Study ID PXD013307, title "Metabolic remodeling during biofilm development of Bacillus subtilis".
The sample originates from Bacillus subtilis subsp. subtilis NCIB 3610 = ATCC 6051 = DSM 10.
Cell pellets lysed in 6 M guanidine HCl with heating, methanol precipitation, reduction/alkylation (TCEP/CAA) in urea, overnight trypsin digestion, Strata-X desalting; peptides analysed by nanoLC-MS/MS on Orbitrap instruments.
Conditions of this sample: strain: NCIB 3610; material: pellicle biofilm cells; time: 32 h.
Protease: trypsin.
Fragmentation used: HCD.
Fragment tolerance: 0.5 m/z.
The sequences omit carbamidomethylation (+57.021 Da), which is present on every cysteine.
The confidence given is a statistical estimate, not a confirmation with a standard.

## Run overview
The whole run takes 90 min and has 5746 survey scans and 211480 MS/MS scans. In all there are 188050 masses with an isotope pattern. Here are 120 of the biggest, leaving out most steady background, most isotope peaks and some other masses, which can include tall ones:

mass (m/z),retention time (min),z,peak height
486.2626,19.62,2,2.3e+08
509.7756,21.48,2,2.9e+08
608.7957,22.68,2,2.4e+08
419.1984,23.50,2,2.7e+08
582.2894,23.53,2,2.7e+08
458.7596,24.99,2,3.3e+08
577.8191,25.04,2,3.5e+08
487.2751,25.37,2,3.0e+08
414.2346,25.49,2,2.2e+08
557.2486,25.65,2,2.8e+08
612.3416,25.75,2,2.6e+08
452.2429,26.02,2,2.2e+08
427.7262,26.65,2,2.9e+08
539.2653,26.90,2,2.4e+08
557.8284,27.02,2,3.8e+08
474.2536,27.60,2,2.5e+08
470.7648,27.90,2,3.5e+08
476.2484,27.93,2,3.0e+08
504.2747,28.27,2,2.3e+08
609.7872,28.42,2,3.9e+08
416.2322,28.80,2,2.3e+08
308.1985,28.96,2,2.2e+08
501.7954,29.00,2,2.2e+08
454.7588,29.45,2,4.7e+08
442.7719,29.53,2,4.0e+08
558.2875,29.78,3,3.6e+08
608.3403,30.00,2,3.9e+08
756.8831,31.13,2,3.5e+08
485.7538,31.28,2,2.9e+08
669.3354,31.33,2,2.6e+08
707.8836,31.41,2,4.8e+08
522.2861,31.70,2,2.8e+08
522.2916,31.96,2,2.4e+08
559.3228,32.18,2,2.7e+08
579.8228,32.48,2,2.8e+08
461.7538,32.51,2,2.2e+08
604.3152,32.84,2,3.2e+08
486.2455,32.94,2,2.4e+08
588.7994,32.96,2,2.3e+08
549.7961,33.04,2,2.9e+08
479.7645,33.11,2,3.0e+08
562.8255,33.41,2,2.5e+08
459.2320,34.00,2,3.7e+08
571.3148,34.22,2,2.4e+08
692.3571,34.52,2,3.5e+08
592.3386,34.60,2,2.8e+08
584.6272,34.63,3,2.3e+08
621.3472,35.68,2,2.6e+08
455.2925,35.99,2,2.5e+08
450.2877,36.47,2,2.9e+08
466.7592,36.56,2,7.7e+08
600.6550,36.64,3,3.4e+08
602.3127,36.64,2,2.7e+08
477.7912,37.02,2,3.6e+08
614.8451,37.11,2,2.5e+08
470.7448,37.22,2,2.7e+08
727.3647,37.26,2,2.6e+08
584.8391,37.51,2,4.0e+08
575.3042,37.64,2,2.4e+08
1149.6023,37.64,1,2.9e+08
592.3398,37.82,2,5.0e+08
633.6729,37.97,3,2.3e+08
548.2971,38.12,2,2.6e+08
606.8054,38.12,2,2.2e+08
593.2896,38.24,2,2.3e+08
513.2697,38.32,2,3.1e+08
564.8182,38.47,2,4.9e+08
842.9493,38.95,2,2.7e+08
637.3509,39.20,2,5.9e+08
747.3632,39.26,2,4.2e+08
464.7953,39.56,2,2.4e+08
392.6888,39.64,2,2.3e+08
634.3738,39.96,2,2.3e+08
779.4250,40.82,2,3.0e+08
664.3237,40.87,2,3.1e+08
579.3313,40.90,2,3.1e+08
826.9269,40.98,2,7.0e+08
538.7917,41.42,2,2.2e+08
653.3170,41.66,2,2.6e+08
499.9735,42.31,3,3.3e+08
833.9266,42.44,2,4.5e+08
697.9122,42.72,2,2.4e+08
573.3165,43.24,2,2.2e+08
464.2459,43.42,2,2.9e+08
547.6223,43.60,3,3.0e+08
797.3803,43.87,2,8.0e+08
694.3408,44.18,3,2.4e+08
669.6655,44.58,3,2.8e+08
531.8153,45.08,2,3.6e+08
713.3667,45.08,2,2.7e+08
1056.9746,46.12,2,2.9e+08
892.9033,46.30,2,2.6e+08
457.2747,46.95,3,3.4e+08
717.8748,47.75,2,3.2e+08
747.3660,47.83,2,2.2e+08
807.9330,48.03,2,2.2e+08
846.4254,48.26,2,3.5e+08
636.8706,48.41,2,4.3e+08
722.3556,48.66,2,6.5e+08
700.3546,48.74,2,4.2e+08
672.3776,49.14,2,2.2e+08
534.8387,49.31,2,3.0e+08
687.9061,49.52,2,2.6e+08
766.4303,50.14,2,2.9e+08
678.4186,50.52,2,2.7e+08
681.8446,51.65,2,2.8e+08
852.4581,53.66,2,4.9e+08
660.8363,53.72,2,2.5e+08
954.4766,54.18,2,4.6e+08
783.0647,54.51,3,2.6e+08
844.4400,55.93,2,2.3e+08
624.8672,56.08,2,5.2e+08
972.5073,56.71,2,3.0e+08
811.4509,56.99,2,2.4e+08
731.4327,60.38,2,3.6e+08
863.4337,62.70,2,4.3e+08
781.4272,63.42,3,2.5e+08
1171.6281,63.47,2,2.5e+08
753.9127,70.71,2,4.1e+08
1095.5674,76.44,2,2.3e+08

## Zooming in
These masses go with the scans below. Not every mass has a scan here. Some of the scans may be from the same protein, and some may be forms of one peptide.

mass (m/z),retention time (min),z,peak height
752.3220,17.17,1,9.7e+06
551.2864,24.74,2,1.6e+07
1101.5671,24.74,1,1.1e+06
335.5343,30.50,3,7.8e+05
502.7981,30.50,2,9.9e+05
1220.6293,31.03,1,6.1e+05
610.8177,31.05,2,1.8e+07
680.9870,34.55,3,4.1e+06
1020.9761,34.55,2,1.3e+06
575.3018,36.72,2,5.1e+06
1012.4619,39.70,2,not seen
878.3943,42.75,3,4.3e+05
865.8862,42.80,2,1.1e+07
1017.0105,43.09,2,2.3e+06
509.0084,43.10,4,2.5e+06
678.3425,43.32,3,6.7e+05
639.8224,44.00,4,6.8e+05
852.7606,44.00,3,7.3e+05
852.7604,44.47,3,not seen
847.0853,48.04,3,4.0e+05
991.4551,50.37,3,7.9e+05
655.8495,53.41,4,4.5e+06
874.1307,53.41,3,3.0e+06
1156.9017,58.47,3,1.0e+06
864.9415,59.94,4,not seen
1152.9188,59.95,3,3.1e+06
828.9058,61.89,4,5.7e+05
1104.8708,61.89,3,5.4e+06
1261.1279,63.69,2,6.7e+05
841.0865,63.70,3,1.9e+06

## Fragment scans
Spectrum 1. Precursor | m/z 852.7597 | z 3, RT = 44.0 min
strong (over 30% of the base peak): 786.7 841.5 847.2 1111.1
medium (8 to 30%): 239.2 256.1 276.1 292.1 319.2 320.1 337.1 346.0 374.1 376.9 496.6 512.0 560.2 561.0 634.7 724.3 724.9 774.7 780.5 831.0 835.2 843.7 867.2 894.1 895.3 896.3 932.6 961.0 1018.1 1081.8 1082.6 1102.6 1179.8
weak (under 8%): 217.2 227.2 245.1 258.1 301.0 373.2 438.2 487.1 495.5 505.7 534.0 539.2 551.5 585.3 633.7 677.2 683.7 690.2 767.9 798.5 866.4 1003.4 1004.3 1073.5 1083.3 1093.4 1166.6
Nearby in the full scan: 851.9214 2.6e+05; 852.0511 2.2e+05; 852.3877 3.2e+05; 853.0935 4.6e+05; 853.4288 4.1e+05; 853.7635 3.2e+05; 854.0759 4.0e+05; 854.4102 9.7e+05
Annotation:
346.0	y5^2
560.2	y9^2
724.9	y12^2
831.0	y14^2
866.4	y15^2
961.0	y17^2
786.7	y21^3
337.1	b3
256.1	y2-H2O
1102.6	y9-NH3
320.1	b3-NH3
677.2	b7-NH3
319.2	b6^2 or b3-H2O
774.7	y13^2 or b15-H2O^2
Candidate: QAHGENGMAIVTLDEQGDRIFVR
Match confidence: 0.99
Source protein: Fructosamine kinase FrlD (frlD, O32153)

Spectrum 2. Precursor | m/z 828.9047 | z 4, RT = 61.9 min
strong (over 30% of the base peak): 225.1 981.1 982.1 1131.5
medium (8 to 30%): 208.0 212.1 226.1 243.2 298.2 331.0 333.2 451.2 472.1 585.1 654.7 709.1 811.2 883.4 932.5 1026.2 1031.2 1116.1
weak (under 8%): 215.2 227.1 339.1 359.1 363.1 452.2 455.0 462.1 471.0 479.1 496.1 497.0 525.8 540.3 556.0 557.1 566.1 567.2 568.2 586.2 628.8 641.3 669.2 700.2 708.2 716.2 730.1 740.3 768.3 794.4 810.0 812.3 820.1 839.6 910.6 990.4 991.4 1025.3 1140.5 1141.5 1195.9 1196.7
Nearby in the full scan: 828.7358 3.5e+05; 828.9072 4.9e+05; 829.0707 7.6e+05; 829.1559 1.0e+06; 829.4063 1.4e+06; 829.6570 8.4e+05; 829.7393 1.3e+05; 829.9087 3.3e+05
Annotation:
451.2	y3
566.1	y4
932.5	y15^2
981.1	y16^2
654.7	y16^3
243.2	b2
472.1	b4
585.1	b5
1140.5	b10
225.1	b2-H2O
339.1	b3-H2O
568.2	b5-NH3
215.2	a2
586.2	b5 M+1
Candidate: LENDLPQLCGLVPVSFDFSTNREDDYLR
Match confidence: 0.99
Source protein: Fructosamine kinase FrlD (frlD, O32153)

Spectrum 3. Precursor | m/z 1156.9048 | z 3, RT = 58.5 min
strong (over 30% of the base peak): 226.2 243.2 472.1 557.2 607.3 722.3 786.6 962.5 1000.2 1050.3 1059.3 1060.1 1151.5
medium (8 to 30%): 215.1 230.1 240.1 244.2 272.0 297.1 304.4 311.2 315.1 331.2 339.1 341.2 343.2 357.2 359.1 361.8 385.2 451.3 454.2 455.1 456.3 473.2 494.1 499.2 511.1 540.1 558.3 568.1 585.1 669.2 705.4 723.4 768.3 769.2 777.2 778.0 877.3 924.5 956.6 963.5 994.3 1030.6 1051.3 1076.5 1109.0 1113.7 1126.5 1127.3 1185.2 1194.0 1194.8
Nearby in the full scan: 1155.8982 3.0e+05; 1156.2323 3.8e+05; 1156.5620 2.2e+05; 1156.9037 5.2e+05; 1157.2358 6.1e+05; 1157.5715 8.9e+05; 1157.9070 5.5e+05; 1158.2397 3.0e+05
Relative to scan 2, this peptide measures about 156.10 Da heavier. The peaks in common include that scan's b2, b4 and b5. Moved by the same mass, divided by the ion's charge: scan 2's y3 to 607.3 (y4 here), y4 to 722.3 (y5 here), y16^2 to 1059.3 (y17^2 here).
Annotation:
331.2	y2
607.3	y4
722.3	y5
361.8	y5^2
786.6	y12^2
1059.3	y17^2
1194.0	y20^2
962.5	y24^3
1000.2	y25^3
243.2	b2
357.2	b3
472.1	b4
585.1	b5
705.4	y5-NH3
339.1	b3-H2O
454.2	b4-H2O
215.1	a2
473.2	b4 M+1
723.4	y5 M+1
Candidate: LENDLPQLCGLVPVSFDFSTNREDDYLRR
Match confidence: 0.90
Source protein: Fructosamine kinase FrlD (frlD, O32153)

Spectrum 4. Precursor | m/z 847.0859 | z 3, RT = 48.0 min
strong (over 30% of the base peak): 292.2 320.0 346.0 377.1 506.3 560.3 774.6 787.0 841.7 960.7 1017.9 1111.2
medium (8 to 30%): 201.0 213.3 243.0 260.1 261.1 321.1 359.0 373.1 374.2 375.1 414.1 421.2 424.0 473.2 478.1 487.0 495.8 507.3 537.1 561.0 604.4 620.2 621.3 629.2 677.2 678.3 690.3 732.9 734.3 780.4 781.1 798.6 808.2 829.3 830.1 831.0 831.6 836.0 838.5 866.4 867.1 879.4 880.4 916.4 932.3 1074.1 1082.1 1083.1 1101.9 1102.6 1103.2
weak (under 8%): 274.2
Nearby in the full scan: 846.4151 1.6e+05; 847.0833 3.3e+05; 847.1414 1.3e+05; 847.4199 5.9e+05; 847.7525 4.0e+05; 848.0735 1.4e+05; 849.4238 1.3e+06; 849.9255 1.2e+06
Compared with scan 1, the neutral mass is about 17.02 Da lighter. The peaks in common include that scan's y5^2, y9^2, y15^2 and y17^2. Shifted by that mass: scan 1's b3 to 320.0.
Annotation:
274.2	y2
421.2	y3
690.3	y5
346.0	y5^2
495.8	y8^2
560.3	y9^2
774.6	y13^2
866.4	y15^2
960.7	y17^2
1017.9	y18^2
1082.1	y19^2
320.0	b3
377.1	b4
506.3	b5
620.2	b6
677.2	b7
808.2	b8
879.4	b9
537.1	b11-H2O^2
916.4	b18-H2O^2
292.2	a3
507.3	b5 M+1
678.3	b7 M+1
880.4	b9 M+1
Candidate: (pyro)-QAHGENGMAIVTLDEQGDRIFVR
Match confidence: 0.99
Source protein: Fructosamine kinase FrlD (frlD, O32153)

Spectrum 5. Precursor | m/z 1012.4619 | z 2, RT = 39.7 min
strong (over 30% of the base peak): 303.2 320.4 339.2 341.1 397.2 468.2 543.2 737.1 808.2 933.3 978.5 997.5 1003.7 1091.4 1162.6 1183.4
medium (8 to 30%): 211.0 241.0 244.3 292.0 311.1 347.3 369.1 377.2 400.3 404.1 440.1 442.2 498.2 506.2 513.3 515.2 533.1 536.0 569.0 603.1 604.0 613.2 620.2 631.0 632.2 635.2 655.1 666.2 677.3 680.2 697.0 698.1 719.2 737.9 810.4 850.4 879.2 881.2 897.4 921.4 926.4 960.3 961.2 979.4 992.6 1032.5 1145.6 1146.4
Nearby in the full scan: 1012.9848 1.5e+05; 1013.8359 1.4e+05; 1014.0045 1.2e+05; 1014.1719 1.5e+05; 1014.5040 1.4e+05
Against scan 4, this peptide measures about 515.33 Da lighter. Recurring here: scan 4's b3, b4, b5, b6, b7, b8 and b9.
Annotation:
347.3	y3
719.2	y6
933.3	y8
1032.5	y9
1145.6	y10
921.4	y17^2
320.4	b3
377.2	b4
506.2	b5
620.2	b6
677.3	b7
808.2	b8
879.2	b9
1091.4	b11
603.1	b6-NH3
292.0	a3
1003.7	precursor-H2O^2
Candidate: (pyro)-QAHGENGMAIVTLDEQGDR
Match confidence: 0.99
Source protein: Fructosamine kinase FrlD (frlD, O32153)

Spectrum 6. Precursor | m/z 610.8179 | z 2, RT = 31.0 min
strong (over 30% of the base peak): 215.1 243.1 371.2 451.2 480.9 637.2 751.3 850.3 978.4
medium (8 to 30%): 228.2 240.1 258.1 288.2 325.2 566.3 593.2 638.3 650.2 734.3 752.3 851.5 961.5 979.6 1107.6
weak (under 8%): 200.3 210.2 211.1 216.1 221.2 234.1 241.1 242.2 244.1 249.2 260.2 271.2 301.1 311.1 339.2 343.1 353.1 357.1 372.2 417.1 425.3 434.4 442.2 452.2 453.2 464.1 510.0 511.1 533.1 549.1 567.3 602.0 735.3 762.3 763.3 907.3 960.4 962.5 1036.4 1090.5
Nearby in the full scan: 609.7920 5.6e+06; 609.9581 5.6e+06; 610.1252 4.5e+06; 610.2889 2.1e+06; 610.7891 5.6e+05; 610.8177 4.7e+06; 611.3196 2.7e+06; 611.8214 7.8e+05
Annotation:
288.2	y2
451.2	y3
566.3	y4
637.2	y5
751.3	y6
850.3	y7
978.4	y8
1107.6	y9
243.1	b2
371.2	b3
271.2	y2-NH3
549.1	y4-NH3
734.3	y6-NH3
960.4	y8-H2O
961.5	y8-NH3
480.9	y8-H2O^2
1090.5	y9-NH3
353.1	b3-H2O
215.1	a2
343.1	a3
442.2	a4
372.2	b3 M+1
735.3	y6-NH3 M+1
851.5	y7 M+1
962.5	y8-NH3 M+1
979.6	y8 M+1
Candidate: LEQVNADYIR
Match confidence: 0.99
Source protein: Fructosamine kinase FrlD (frlD, O32153)

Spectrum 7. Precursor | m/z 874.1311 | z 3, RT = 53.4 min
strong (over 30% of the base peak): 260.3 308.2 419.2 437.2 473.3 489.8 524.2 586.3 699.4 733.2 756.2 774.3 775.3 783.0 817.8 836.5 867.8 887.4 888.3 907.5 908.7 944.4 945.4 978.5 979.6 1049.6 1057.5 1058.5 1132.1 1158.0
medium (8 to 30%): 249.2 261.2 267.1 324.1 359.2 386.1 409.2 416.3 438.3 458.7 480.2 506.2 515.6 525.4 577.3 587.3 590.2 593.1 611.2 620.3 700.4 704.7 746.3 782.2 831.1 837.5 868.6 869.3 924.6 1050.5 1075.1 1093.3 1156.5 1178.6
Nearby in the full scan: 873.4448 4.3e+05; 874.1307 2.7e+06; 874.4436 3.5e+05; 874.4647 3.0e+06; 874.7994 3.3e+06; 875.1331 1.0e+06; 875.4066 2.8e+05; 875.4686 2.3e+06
Annotation:
260.3	y2
359.2	y3
473.3	y4
586.3	y5
699.4	y6
836.5	y7
907.5	y8
978.5	y9
489.8	y9^2
1049.6	y10
1178.6	y11
704.7	y13^2
733.2	y14^2
817.8	y23^3
308.2	b3
437.2	b4
524.2	b5
611.2	b6
774.3	b7
887.4	b8
944.4	b9
1057.5	b10
1156.5	b11
506.2	b5-H2O
593.1	b6-H2O
756.2	b7-H2O
869.3	b8-H2O
409.2	a4
746.3	a7
438.3	b4 M+1
587.3	y5 M+1
700.4	y6 M+1
775.3	b7 M+1
837.5	y7 M+1
888.3	b8 M+1
979.6	y9 M+1
1050.5	y10 M+1
1058.5	b10 M+1
Candidate: LGHESSYIGIVGNDEAAAHLLNVLK
Match confidence: 0.99
Source protein: Fructosamine kinase FrlD (frlD, O32153)

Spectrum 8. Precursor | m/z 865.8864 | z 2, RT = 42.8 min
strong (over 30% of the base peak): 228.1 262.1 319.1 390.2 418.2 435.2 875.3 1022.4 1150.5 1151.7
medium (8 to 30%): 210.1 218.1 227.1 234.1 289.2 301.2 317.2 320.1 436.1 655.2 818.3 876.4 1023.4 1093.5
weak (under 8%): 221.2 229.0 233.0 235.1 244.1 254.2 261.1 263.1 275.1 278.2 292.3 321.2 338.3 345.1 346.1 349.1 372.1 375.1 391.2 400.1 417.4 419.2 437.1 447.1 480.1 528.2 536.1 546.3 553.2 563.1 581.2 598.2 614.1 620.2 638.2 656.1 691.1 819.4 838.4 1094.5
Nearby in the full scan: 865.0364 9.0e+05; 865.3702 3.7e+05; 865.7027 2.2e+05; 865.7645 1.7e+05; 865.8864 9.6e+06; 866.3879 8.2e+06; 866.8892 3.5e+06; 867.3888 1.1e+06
Annotation:
338.3	y2
435.2	y3
598.2	y4
655.2	y5
818.3	y6
875.3	y7
1022.4	y8
1093.5	y9
1150.5	y10
262.1	b2
319.1	b3
418.2	b4
581.2	b5
638.2	b6
244.1	b2-H2O
301.2	b3-H2O
400.1	b4-H2O
563.1	b5-H2O
620.2	b6-H2O
838.4	b8-H2O
234.1	a2
390.2	a4
553.2	a5
419.2	b4 M+1
436.1	y3 M+1
656.1	y5 M+1
819.4	y6 M+1
876.4	y7 M+1
1023.4	y8 M+1
1094.5	y9 M+1
1151.7	y10 M+1
Candidate: TCGVYGAFGYGYPYR
Match confidence: 0.99
Source protein: Fructosamine kinase FrlD (frlD, O32153)

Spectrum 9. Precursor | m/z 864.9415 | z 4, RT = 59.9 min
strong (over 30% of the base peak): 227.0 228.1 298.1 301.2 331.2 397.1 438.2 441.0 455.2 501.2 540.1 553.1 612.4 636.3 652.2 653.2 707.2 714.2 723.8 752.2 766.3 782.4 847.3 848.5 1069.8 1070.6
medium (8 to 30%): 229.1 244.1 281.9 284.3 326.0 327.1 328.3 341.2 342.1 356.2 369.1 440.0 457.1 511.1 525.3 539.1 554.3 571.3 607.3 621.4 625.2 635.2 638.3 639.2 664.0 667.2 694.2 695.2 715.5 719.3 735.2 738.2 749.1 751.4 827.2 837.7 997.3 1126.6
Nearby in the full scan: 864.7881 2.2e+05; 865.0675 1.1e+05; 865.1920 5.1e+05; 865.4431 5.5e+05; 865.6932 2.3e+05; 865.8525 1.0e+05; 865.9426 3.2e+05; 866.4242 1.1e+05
Annotation:
331.2	y3
501.2	y5
714.2	y7
827.2	y8
1069.8	y11
1126.6	y12
612.4	y13^2
227.0	b2
298.1	b3
397.1	b4
782.4	b8
Candidate: LIAVGDNVVDYYQDQETFYPGGNALNVAVLAK
Match confidence: 0.90
Source protein: Fructosamine kinase FrlD (frlD, O32153)

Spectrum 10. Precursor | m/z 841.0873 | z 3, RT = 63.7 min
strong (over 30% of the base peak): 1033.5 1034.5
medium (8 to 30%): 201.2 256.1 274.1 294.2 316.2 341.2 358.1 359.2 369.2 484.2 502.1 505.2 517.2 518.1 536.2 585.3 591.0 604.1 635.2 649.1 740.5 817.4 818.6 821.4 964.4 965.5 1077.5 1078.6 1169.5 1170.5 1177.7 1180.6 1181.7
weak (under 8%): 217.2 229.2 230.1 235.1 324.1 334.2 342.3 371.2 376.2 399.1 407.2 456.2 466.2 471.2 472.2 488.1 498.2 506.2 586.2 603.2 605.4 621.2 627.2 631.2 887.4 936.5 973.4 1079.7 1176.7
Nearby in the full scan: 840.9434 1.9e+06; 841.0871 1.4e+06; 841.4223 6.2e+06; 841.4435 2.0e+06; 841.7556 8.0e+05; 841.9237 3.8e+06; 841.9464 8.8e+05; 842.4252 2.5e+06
Annotation:
973.4	y8
1169.5	y10
635.2	y11^2
585.3	b5
586.2	b5 M+1
1170.5	y10 M+1
Candidate: LENDLPQLCGLVPVSFDFSTNR
Match confidence: 0.60
Source protein: Fructosamine kinase FrlD (frlD, O32153), if the peptide is right

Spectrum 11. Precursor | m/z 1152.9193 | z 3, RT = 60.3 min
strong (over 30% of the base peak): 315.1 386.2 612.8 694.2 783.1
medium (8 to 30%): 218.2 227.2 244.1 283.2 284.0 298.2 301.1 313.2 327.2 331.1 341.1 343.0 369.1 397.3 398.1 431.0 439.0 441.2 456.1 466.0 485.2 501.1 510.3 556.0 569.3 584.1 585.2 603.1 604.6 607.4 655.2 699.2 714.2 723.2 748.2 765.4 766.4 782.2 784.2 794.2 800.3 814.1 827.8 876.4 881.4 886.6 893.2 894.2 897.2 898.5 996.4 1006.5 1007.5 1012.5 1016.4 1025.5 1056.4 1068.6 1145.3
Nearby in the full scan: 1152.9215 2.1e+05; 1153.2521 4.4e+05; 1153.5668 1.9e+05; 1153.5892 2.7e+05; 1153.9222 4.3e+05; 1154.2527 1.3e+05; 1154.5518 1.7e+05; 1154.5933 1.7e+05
Same neutral mass as scan 9, at another charge and at about the same time. The peaks in common include that scan's b2, b3, b4, y3, y5 and y13^2.
Annotation:
218.2	y2
331.1	y3
501.1	y5
898.5	y9
1012.5	y10
612.8	y13^2
694.2	y14^2
227.2	b2
298.2	b3
397.3	b4
569.3	b6
881.4	b9
996.4	b10
313.2	y3-H2O
765.4	b8-NH3
Candidate: LIAVGDNVVDYYQDQETFYPGGNALNVAVLAK
Match confidence: 0.99
Source protein: Fructosamine kinase FrlD (frlD, O32153)

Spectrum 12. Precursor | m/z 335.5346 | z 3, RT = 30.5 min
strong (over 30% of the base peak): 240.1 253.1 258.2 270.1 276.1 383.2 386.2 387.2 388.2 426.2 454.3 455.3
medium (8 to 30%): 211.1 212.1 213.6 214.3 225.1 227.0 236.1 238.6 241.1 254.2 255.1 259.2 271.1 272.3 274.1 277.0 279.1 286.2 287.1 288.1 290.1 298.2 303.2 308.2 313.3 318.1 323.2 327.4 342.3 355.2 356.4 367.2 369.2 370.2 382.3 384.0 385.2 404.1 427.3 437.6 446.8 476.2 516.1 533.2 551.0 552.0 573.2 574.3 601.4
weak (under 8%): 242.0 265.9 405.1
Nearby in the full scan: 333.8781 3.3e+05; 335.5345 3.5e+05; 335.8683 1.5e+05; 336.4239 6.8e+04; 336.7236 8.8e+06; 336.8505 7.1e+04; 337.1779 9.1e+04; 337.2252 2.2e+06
Annotation:
276.1	y2
404.1	y3
270.1	b2
383.2	b3
454.3	b4
601.4	b5
253.1	b2-NH3
355.2	a3
384.0	b3 M+1
Candidate: LRLAFQEK
Match confidence: 0.95
Source protein: Fructosamine kinase FrlD (frlD, O32153)

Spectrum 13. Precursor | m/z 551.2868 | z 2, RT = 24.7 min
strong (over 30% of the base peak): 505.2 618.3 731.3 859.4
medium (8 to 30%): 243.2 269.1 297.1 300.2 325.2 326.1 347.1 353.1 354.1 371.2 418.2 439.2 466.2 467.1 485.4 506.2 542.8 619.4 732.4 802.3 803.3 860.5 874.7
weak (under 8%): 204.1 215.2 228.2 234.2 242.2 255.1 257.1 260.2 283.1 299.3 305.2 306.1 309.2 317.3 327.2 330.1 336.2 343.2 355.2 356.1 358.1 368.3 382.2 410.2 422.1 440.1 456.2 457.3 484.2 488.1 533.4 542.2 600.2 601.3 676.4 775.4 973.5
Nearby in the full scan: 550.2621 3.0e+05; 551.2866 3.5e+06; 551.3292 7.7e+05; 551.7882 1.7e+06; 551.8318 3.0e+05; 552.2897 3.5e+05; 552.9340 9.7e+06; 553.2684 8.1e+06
Annotation:
347.1	y3
418.2	y4
505.2	y5
618.3	y6
731.3	y7
802.3	y8
859.4	y9
243.2	b3
300.2	b4
371.2	b5
484.2	b6
330.1	y3-NH3
488.1	y5-NH3
600.2	y6-H2O
485.4	y10-H2O^2
283.1	b4-NH3
353.1	b5-H2O
354.1	b5-NH3
466.2	b6-H2O
467.1	b6-NH3
215.2	a3
343.2	a5
456.2	a6
355.2	b5-NH3 M+1
506.2	y5 M+1
619.4	y6 M+1
732.4	y7 M+1
803.3	y8 M+1
860.5	y9 M+1
Candidate: GGQGAILSAGDR
Match confidence: 0.99
Source protein: Fructosamine kinase FrlD (frlD, O32153)

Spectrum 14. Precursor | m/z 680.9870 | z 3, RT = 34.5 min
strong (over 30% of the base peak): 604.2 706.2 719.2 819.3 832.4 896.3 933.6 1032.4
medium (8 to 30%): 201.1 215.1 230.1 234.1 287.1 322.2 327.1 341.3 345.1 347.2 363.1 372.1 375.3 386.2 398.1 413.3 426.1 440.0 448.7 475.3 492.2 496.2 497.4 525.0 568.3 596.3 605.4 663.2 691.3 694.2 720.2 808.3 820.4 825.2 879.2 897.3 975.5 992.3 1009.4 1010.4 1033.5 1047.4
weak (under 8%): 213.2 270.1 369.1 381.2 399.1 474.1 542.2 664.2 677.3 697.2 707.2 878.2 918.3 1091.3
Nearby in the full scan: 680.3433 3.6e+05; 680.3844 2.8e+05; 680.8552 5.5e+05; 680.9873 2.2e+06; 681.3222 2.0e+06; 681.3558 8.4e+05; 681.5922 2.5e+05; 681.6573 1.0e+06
Relative to scan 5, this peptide measures about 17.03 Da heavier. Shared peaks include that scan's y3, y6 and y9. Shifted by that mass: that scan's b7 to 694.2, b8 to 825.2, b9 to 896.3.
Annotation:
347.2	y3
475.3	y4
604.2	y5
719.2	y6
832.4	y7
1032.4	y9
694.2	b7
825.2	b8
413.3	b8^2
896.3	b9
448.7	b9^2
1009.4	b10
677.3	b7-NH3
808.3	b8-NH3
496.2	b10-H2O^2
596.3	b12-H2O^2
933.6	b18^2 or y8
720.2	y6 M+1
897.3	b9 M+1
1010.4	b10 M+1
1033.5	y9 M+1
Candidate: QAHGENGMAIVTLDEQGDR
Match confidence: 0.99
Source protein: Fructosamine kinase FrlD (frlD, O32153)

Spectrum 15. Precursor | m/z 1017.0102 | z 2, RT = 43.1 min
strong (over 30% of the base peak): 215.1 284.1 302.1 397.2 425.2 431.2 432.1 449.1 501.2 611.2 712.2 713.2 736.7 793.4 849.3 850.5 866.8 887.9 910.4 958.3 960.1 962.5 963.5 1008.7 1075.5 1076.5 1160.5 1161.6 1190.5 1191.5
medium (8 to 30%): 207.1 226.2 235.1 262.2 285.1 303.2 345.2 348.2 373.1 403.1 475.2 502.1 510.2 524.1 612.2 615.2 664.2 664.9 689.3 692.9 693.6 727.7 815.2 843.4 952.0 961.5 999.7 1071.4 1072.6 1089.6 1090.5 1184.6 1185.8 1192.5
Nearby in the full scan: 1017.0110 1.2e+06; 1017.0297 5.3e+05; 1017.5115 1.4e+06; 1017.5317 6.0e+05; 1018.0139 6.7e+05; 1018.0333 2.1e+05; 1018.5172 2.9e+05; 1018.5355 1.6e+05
Annotation:
262.2	y2
425.2	y3
524.1	y4
611.2	y5
712.2	y6
849.3	y7
962.5	y8
1075.5	y9
1190.5	y10
664.2	y11^2
692.9	y12^2
910.4	y16^2
215.1	b2
302.1	b3
449.1	b4
843.4	b8
958.3	b9
1071.4	b10
1184.6	b11
284.1	b3-H2O
431.2	b4-H2O
815.2	a8
612.2	y5 M+1
713.2	y6 M+1
963.5	y8 M+1
Candidate: DVSFISGHDLLHTSVYSR
Match confidence: 0.99
Source protein: Fructosamine kinase FrlD (frlD, O32153)

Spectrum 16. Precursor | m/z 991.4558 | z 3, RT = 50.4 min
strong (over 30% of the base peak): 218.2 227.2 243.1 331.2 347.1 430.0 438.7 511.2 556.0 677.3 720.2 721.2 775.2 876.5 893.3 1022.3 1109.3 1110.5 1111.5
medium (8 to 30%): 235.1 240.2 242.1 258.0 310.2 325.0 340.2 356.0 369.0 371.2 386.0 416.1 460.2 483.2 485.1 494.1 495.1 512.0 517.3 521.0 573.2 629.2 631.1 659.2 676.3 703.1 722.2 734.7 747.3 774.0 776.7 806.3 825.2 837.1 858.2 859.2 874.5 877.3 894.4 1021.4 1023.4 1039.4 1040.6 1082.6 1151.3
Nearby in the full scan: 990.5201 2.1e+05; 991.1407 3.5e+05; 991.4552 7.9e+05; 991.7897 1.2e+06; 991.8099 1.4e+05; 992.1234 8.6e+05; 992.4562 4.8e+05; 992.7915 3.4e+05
Annotation:
218.2	y2
331.2	y3
460.2	y4
517.3	y5
677.3	y6
806.3	y7
893.3	y8
1022.3	y9
1109.3	y10
416.1	b3
676.3	b5
438.7	b7^2
1039.4	b8
1110.5	b9
556.0	b9^2
629.2	b10^2
703.1	b11^2
1021.4	b8-H2O
747.3	a6
659.2	b5-NH3 or y6-H2O
775.2	b13^2 or b6
894.4	y8 M+1
1023.4	y9 M+1
1111.5	b9 M+1
Candidate: RVCPYVTYAFFSGSDLSESECGELAK
Match confidence: 0.99
Source protein: Fructosamine kinase FrlD (frlD, O32153)

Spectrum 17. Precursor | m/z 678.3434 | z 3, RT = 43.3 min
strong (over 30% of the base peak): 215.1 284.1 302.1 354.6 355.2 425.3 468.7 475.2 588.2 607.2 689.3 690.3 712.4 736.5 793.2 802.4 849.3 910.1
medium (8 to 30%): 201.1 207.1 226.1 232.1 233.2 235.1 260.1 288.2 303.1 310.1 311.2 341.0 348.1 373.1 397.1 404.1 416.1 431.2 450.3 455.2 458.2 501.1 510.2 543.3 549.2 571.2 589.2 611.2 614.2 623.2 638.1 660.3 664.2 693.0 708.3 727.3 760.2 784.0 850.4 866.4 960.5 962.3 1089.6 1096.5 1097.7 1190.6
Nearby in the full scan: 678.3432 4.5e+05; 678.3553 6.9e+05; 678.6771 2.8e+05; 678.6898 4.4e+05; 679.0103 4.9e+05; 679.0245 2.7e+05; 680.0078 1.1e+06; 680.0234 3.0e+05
Same neutral mass as scan 15, at another charge and at about the same time. Recurring here: scan 15's y5, y6, y7, y8, y10, y11^2, y12^2 and y16^2.
Annotation:
425.3	y3
611.2	y5
712.4	y6
849.3	y7
962.3	y8
1190.6	y10
664.2	y11^2
693.0	y12^2
736.5	y13^2
793.2	y14^2
866.4	y15^2
910.1	y16^2
607.2	y16^3
215.1	b2
302.1	b3
475.2	b13^3
284.1	b3-H2O
431.2	b4-H2O
850.4	y7 M+1
Candidate: DVSFISGHDLLHTSVYSR
Match confidence: 0.99
Source protein: Fructosamine kinase FrlD (frlD, O32153)

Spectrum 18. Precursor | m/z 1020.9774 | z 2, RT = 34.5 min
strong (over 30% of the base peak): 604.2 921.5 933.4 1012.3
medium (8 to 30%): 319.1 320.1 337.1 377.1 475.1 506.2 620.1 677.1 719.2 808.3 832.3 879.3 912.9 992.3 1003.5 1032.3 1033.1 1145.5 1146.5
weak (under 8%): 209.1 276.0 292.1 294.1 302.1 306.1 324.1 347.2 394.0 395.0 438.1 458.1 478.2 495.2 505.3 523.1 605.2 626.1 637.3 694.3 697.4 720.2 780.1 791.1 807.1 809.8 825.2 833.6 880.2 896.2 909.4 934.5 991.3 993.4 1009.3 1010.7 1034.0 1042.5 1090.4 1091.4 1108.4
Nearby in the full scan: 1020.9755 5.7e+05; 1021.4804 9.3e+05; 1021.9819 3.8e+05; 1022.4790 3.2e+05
The same neutral mass as scan 14, at another charge and at about the same time. The peaks in common include scan 14's b9, b10, y3, y4, y5, y6, y7 and y9.
Annotation:
347.2	y3
475.1	y4
604.2	y5
719.2	y6
832.3	y7
933.4	y8
1032.3	y9
1145.5	y10
921.5	y17^2
337.1	b3
394.0	b4
523.1	b5
637.3	b6
694.3	b7
825.2	b8
896.2	b9
1009.3	b10
1108.4	b11
458.1	y4-NH3
319.1	b3-H2O
320.1	b3-NH3
377.1	b4-NH3
506.2	b5-NH3
620.1	b6-NH3
677.1	b7-NH3
807.1	b8-H2O
808.3	b8-NH3
879.3	b9-NH3
991.3	b10-H2O
992.3	b10-NH3
1090.4	b11-H2O
1091.4	b11-NH3
495.2	a5
1012.3	precursor-H2O^2
605.2	y5 M+1
720.2	y6 M+1
880.2	b9-NH3 M+1
934.5	y8 M+1
993.4	b10-NH3 M+1
1033.1	y9 M+1
1146.5	y10 M+1
Candidate: QAHGENGMAIVTLDEQGDR
Match confidence: 0.99
Source protein: Fructosamine kinase FrlD (frlD, O32153)

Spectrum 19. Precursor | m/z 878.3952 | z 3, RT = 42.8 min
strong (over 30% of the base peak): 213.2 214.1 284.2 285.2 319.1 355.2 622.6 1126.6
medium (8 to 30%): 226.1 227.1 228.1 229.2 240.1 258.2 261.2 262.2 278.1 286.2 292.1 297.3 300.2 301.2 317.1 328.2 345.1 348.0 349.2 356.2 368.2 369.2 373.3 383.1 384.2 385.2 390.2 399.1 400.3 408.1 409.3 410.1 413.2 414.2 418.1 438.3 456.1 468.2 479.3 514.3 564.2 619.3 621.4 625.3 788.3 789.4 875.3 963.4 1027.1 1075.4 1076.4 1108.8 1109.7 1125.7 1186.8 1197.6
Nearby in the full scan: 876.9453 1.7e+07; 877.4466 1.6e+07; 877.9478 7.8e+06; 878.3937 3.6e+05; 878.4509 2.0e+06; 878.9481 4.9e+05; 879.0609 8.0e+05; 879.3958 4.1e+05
Compared with scan 8, the neutral mass is about 902.41 Da heavier. The peaks in common include scan 8's b2, b3 and b4.
Annotation:
564.2	y6
963.4	y17^2
1108.8	y20^2
1186.8	y22^2
262.2	b2
319.1	b3
418.1	b4
355.2	b7^2
258.2	y2-H2O
345.1	y3-H2O
400.3	b4-H2O
Candidate: TCGVYGAFGYGYPYRLEDGGSSEK
Match confidence: 0.90
Source protein: Fructosamine kinase FrlD (frlD, O32153)

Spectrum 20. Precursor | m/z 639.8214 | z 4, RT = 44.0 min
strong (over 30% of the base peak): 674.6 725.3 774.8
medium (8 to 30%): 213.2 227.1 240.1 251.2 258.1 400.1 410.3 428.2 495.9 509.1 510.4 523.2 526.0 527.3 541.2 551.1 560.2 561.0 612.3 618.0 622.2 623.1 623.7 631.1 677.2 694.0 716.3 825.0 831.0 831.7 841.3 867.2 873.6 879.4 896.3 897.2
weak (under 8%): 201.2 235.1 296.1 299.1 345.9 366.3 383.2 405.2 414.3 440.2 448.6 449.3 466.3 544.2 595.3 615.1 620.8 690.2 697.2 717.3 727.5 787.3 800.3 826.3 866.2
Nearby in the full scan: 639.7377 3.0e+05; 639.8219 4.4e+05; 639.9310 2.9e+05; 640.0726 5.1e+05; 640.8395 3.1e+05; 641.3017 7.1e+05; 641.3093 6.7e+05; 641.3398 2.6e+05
Same neutral mass as scan 1, in a different charge state and at about the same time. Recurring here: that scan's y9^2, y12^2, y14^2 and y15^2.
Annotation:
690.2	y5
560.2	y9^2
674.6	y11^2
725.3	y12^2
831.0	y14^2
866.2	y15^2
694.0	b7
825.0	b8
896.3	b9
448.6	b9^2
867.2	b17-H2O^2
774.8	y13^2 or b15-H2O^2
897.2	b9 M+1
Candidate: QAHGENGMAIVTLDEQGDRIFVR
Match confidence: 0.99
Source protein: Fructosamine kinase FrlD (frlD, O32153)

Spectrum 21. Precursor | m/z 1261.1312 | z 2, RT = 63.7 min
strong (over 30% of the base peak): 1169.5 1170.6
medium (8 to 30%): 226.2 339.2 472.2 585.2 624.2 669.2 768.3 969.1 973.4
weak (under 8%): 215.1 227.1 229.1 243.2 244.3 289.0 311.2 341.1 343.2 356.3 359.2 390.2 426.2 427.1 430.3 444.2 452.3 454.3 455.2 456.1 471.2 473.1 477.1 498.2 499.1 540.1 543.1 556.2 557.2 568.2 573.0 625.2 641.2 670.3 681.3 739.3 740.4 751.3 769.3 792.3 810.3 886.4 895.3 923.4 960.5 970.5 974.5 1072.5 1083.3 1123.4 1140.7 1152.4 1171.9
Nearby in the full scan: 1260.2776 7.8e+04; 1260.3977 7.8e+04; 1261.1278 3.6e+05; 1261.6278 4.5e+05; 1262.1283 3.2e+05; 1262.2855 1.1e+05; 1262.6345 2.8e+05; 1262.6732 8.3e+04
Relative to scan 2, the neutral mass is about 791.34 Da lighter. Recurring here: scan 2's b2, b4 and b5.
Annotation:
289.0	y2
390.2	y3
477.1	y4
624.2	y5
739.3	y6
886.4	y7
973.4	y8
1072.5	y9
1169.5	y10
969.1	y17^2
243.2	b2
472.2	b4
585.2	b5
810.3	b7
923.4	b8
226.2	b2-NH3
339.2	b3-H2O
454.3	b4-H2O
568.2	b5-NH3
792.3	b7-H2O
1123.4	b10-NH3
215.1	a2
444.2	a4
557.2	a5
473.1	b4 M+1
625.2	y5 M+1
974.5	y8 M+1
1170.6	y10 M+1
Candidate: LENDLPQLCGLVPVSFDFSTNR
Match confidence: 0.99
Source protein: Fructosamine kinase FrlD (frlD, O32153)

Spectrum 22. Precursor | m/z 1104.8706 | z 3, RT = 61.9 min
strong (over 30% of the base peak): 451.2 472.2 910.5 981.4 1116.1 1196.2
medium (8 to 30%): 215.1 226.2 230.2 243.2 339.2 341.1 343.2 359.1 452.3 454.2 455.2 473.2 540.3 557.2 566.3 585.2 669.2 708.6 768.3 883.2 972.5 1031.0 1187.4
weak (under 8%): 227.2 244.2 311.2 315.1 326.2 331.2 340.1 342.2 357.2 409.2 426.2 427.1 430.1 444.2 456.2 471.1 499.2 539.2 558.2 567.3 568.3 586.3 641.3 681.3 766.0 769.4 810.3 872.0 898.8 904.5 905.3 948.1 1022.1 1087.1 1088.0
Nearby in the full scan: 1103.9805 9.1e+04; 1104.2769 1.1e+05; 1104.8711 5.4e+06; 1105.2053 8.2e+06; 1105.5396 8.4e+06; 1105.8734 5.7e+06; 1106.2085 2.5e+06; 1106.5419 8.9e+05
The same neutral mass as scan 2, at another charge and at about the same time. Shared peaks include scan 2's b2, b4, b5, y3, y4 and y16^2.
Annotation:
451.2	y3
226.2	y3^2
566.3	y4
681.3	y5
341.1	y5^2
708.6	y11^2
981.4	y16^2
1031.0	y17^2
1087.1	y18^2
910.5	y23^3
243.2	b2
357.2	b3
472.2	b4
585.2	b5
339.2	b3-H2O
454.2	b4-H2O
215.1	a2
444.2	a4
557.2	a5
883.2	y14^2 or b16-H2O^2
452.3	y3 M+1
473.2	b4 M+1
586.3	b5 M+1
Candidate: LENDLPQLCGLVPVSFDFSTNREDDYLR
Match confidence: 0.99
Source protein: Fructosamine kinase FrlD (frlD, O32153)

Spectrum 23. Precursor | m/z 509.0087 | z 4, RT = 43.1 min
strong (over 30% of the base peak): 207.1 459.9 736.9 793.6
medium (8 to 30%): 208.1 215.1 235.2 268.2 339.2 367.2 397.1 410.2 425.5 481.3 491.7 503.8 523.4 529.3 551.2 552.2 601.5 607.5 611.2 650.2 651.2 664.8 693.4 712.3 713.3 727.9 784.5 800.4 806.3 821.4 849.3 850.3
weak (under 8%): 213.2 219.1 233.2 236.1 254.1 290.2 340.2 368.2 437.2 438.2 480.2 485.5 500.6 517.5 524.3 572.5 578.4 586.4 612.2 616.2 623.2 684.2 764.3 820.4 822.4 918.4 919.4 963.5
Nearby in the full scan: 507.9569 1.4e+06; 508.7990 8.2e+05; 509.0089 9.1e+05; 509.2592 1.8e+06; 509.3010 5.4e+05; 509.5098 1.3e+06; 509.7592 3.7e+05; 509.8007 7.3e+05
The same neutral mass as scan 15, in a different charge state and at about the same time. Recurring here: scan 15's b2, y5, y6 and y7.
Annotation:
213.2	y3^2
611.2	y5
712.3	y6
849.3	y7
664.8	y11^2
215.1	b2
425.5	y7^2 or y3
529.3	y14^3 or y9-H2O^2
Candidate: DVSFISGHDLLHTSVYSR
Match confidence: 0.99
Source protein: Fructosamine kinase FrlD (frlD, O32153)

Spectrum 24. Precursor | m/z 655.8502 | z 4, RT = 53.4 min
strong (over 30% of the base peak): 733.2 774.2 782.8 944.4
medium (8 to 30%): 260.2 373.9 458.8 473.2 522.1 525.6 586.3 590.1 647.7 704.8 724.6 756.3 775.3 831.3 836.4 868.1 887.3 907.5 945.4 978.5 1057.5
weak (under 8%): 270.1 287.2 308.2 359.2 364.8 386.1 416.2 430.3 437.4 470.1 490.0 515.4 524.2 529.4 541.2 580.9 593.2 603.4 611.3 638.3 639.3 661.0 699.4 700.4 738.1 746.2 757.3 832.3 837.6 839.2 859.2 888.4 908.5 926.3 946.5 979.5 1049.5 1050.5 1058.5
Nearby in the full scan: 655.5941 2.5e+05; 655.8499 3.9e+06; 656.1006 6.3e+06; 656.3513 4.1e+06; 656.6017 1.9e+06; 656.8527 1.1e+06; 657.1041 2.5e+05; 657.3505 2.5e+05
Same neutral mass as scan 7, at another charge and at about the same time. Recurring here: scan 7's y4, y5, y6, y7, y8, y9, y13^2 and y14^2.
Annotation:
260.2	y2
359.2	y3
473.2	y4
586.3	y5
699.4	y6
836.4	y7
907.5	y8
978.5	y9
647.7	y12^2
704.8	y13^2
733.2	y14^2
782.8	y15^2
522.1	y15^3
308.2	b3
524.2	b5
611.3	b6
774.2	b7
887.3	b8
944.4	b9
1057.5	b10
593.2	b6-H2O
756.3	b7-H2O
926.3	b9-H2O
700.4	y6 M+1
757.3	b7-H2O M+1
775.3	b7 M+1
837.6	y7 M+1
888.4	b8 M+1
908.5	y8 M+1
945.4	b9 M+1
979.5	y9 M+1
1058.5	b10 M+1
Candidate: LGHESSYIGIVGNDEAAAHLLNVLK
Match confidence: 0.99
Source protein: Fructosamine kinase FrlD (frlD, O32153)

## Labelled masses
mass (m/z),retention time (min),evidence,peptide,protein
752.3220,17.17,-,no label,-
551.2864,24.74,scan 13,GGQGAILSAGDR,frlD
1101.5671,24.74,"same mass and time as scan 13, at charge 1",GGQGAILSAGDR,frlD
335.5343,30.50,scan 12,LRLAFQEK,frlD
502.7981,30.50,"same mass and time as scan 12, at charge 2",LRLAFQEK,frlD
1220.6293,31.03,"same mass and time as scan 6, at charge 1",LEQVNADYIR,frlD
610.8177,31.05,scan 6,LEQVNADYIR,frlD
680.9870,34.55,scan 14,QAHGENGMAIVTLDEQGDR,frlD
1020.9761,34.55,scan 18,QAHGENGMAIVTLDEQGDR,frlD
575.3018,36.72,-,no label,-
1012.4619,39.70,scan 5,(pyro)-QAHGENGMAIVTLDEQGDR,frlD
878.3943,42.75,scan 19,TCGVYGAFGYGYPYRLEDGGSSEK,frlD
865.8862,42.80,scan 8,TCGVYGAFGYGYPYR,frlD
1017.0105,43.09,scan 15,DVSFISGHDLLHTSVYSR,frlD
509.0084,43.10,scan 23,DVSFISGHDLLHTSVYSR,frlD
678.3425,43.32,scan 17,DVSFISGHDLLHTSVYSR,frlD
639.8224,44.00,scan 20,QAHGENGMAIVTLDEQGDRIFVR,frlD
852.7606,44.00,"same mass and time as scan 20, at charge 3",QAHGENGMAIVTLDEQGDRIFVR,frlD
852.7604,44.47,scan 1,QAHGENGMAIVTLDEQGDRIFVR,frlD
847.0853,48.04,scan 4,(pyro)-QAHGENGMAIVTLDEQGDRIFVR,frlD
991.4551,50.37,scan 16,RVCPYVTYAFFSGSDLSESECGELAK,frlD
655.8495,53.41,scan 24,LGHESSYIGIVGNDEAAAHLLNVLK,frlD
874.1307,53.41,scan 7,LGHESSYIGIVGNDEAAAHLLNVLK,frlD
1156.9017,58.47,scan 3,LENDLPQLCGLVPVSFDFSTNREDDYLRR,frlD
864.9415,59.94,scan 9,LIAVGDNVVDYYQDQETFYPGGNALNVAVLAK,frlD
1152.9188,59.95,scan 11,LIAVGDNVVDYYQDQETFYPGGNALNVAVLAK,frlD
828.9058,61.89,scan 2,LENDLPQLCGLVPVSFDFSTNREDDYLR,frlD
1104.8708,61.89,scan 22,LENDLPQLCGLVPVSFDFSTNREDDYLR,frlD
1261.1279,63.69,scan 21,LENDLPQLCGLVPVSFDFSTNR,frlD
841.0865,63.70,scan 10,LENDLPQLCGLVPVSFDFSTNR (uncertain),"frlD, if the peptide is right"

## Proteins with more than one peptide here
- Scans 1, 2, 3, 4, 5, 6, 7, 8, 9, 11, 12, 13, 14, 15, 16, 17, 18, 19, 20, 21, 22, 23 and 24: 14 peptides of Fructosamine kinase FrlD (frlD, O32153). These scans cover residues 3-34, 36-93, 103-182, 197-208 and 257-280 of its 284 residues. Scan 10 may belong here too.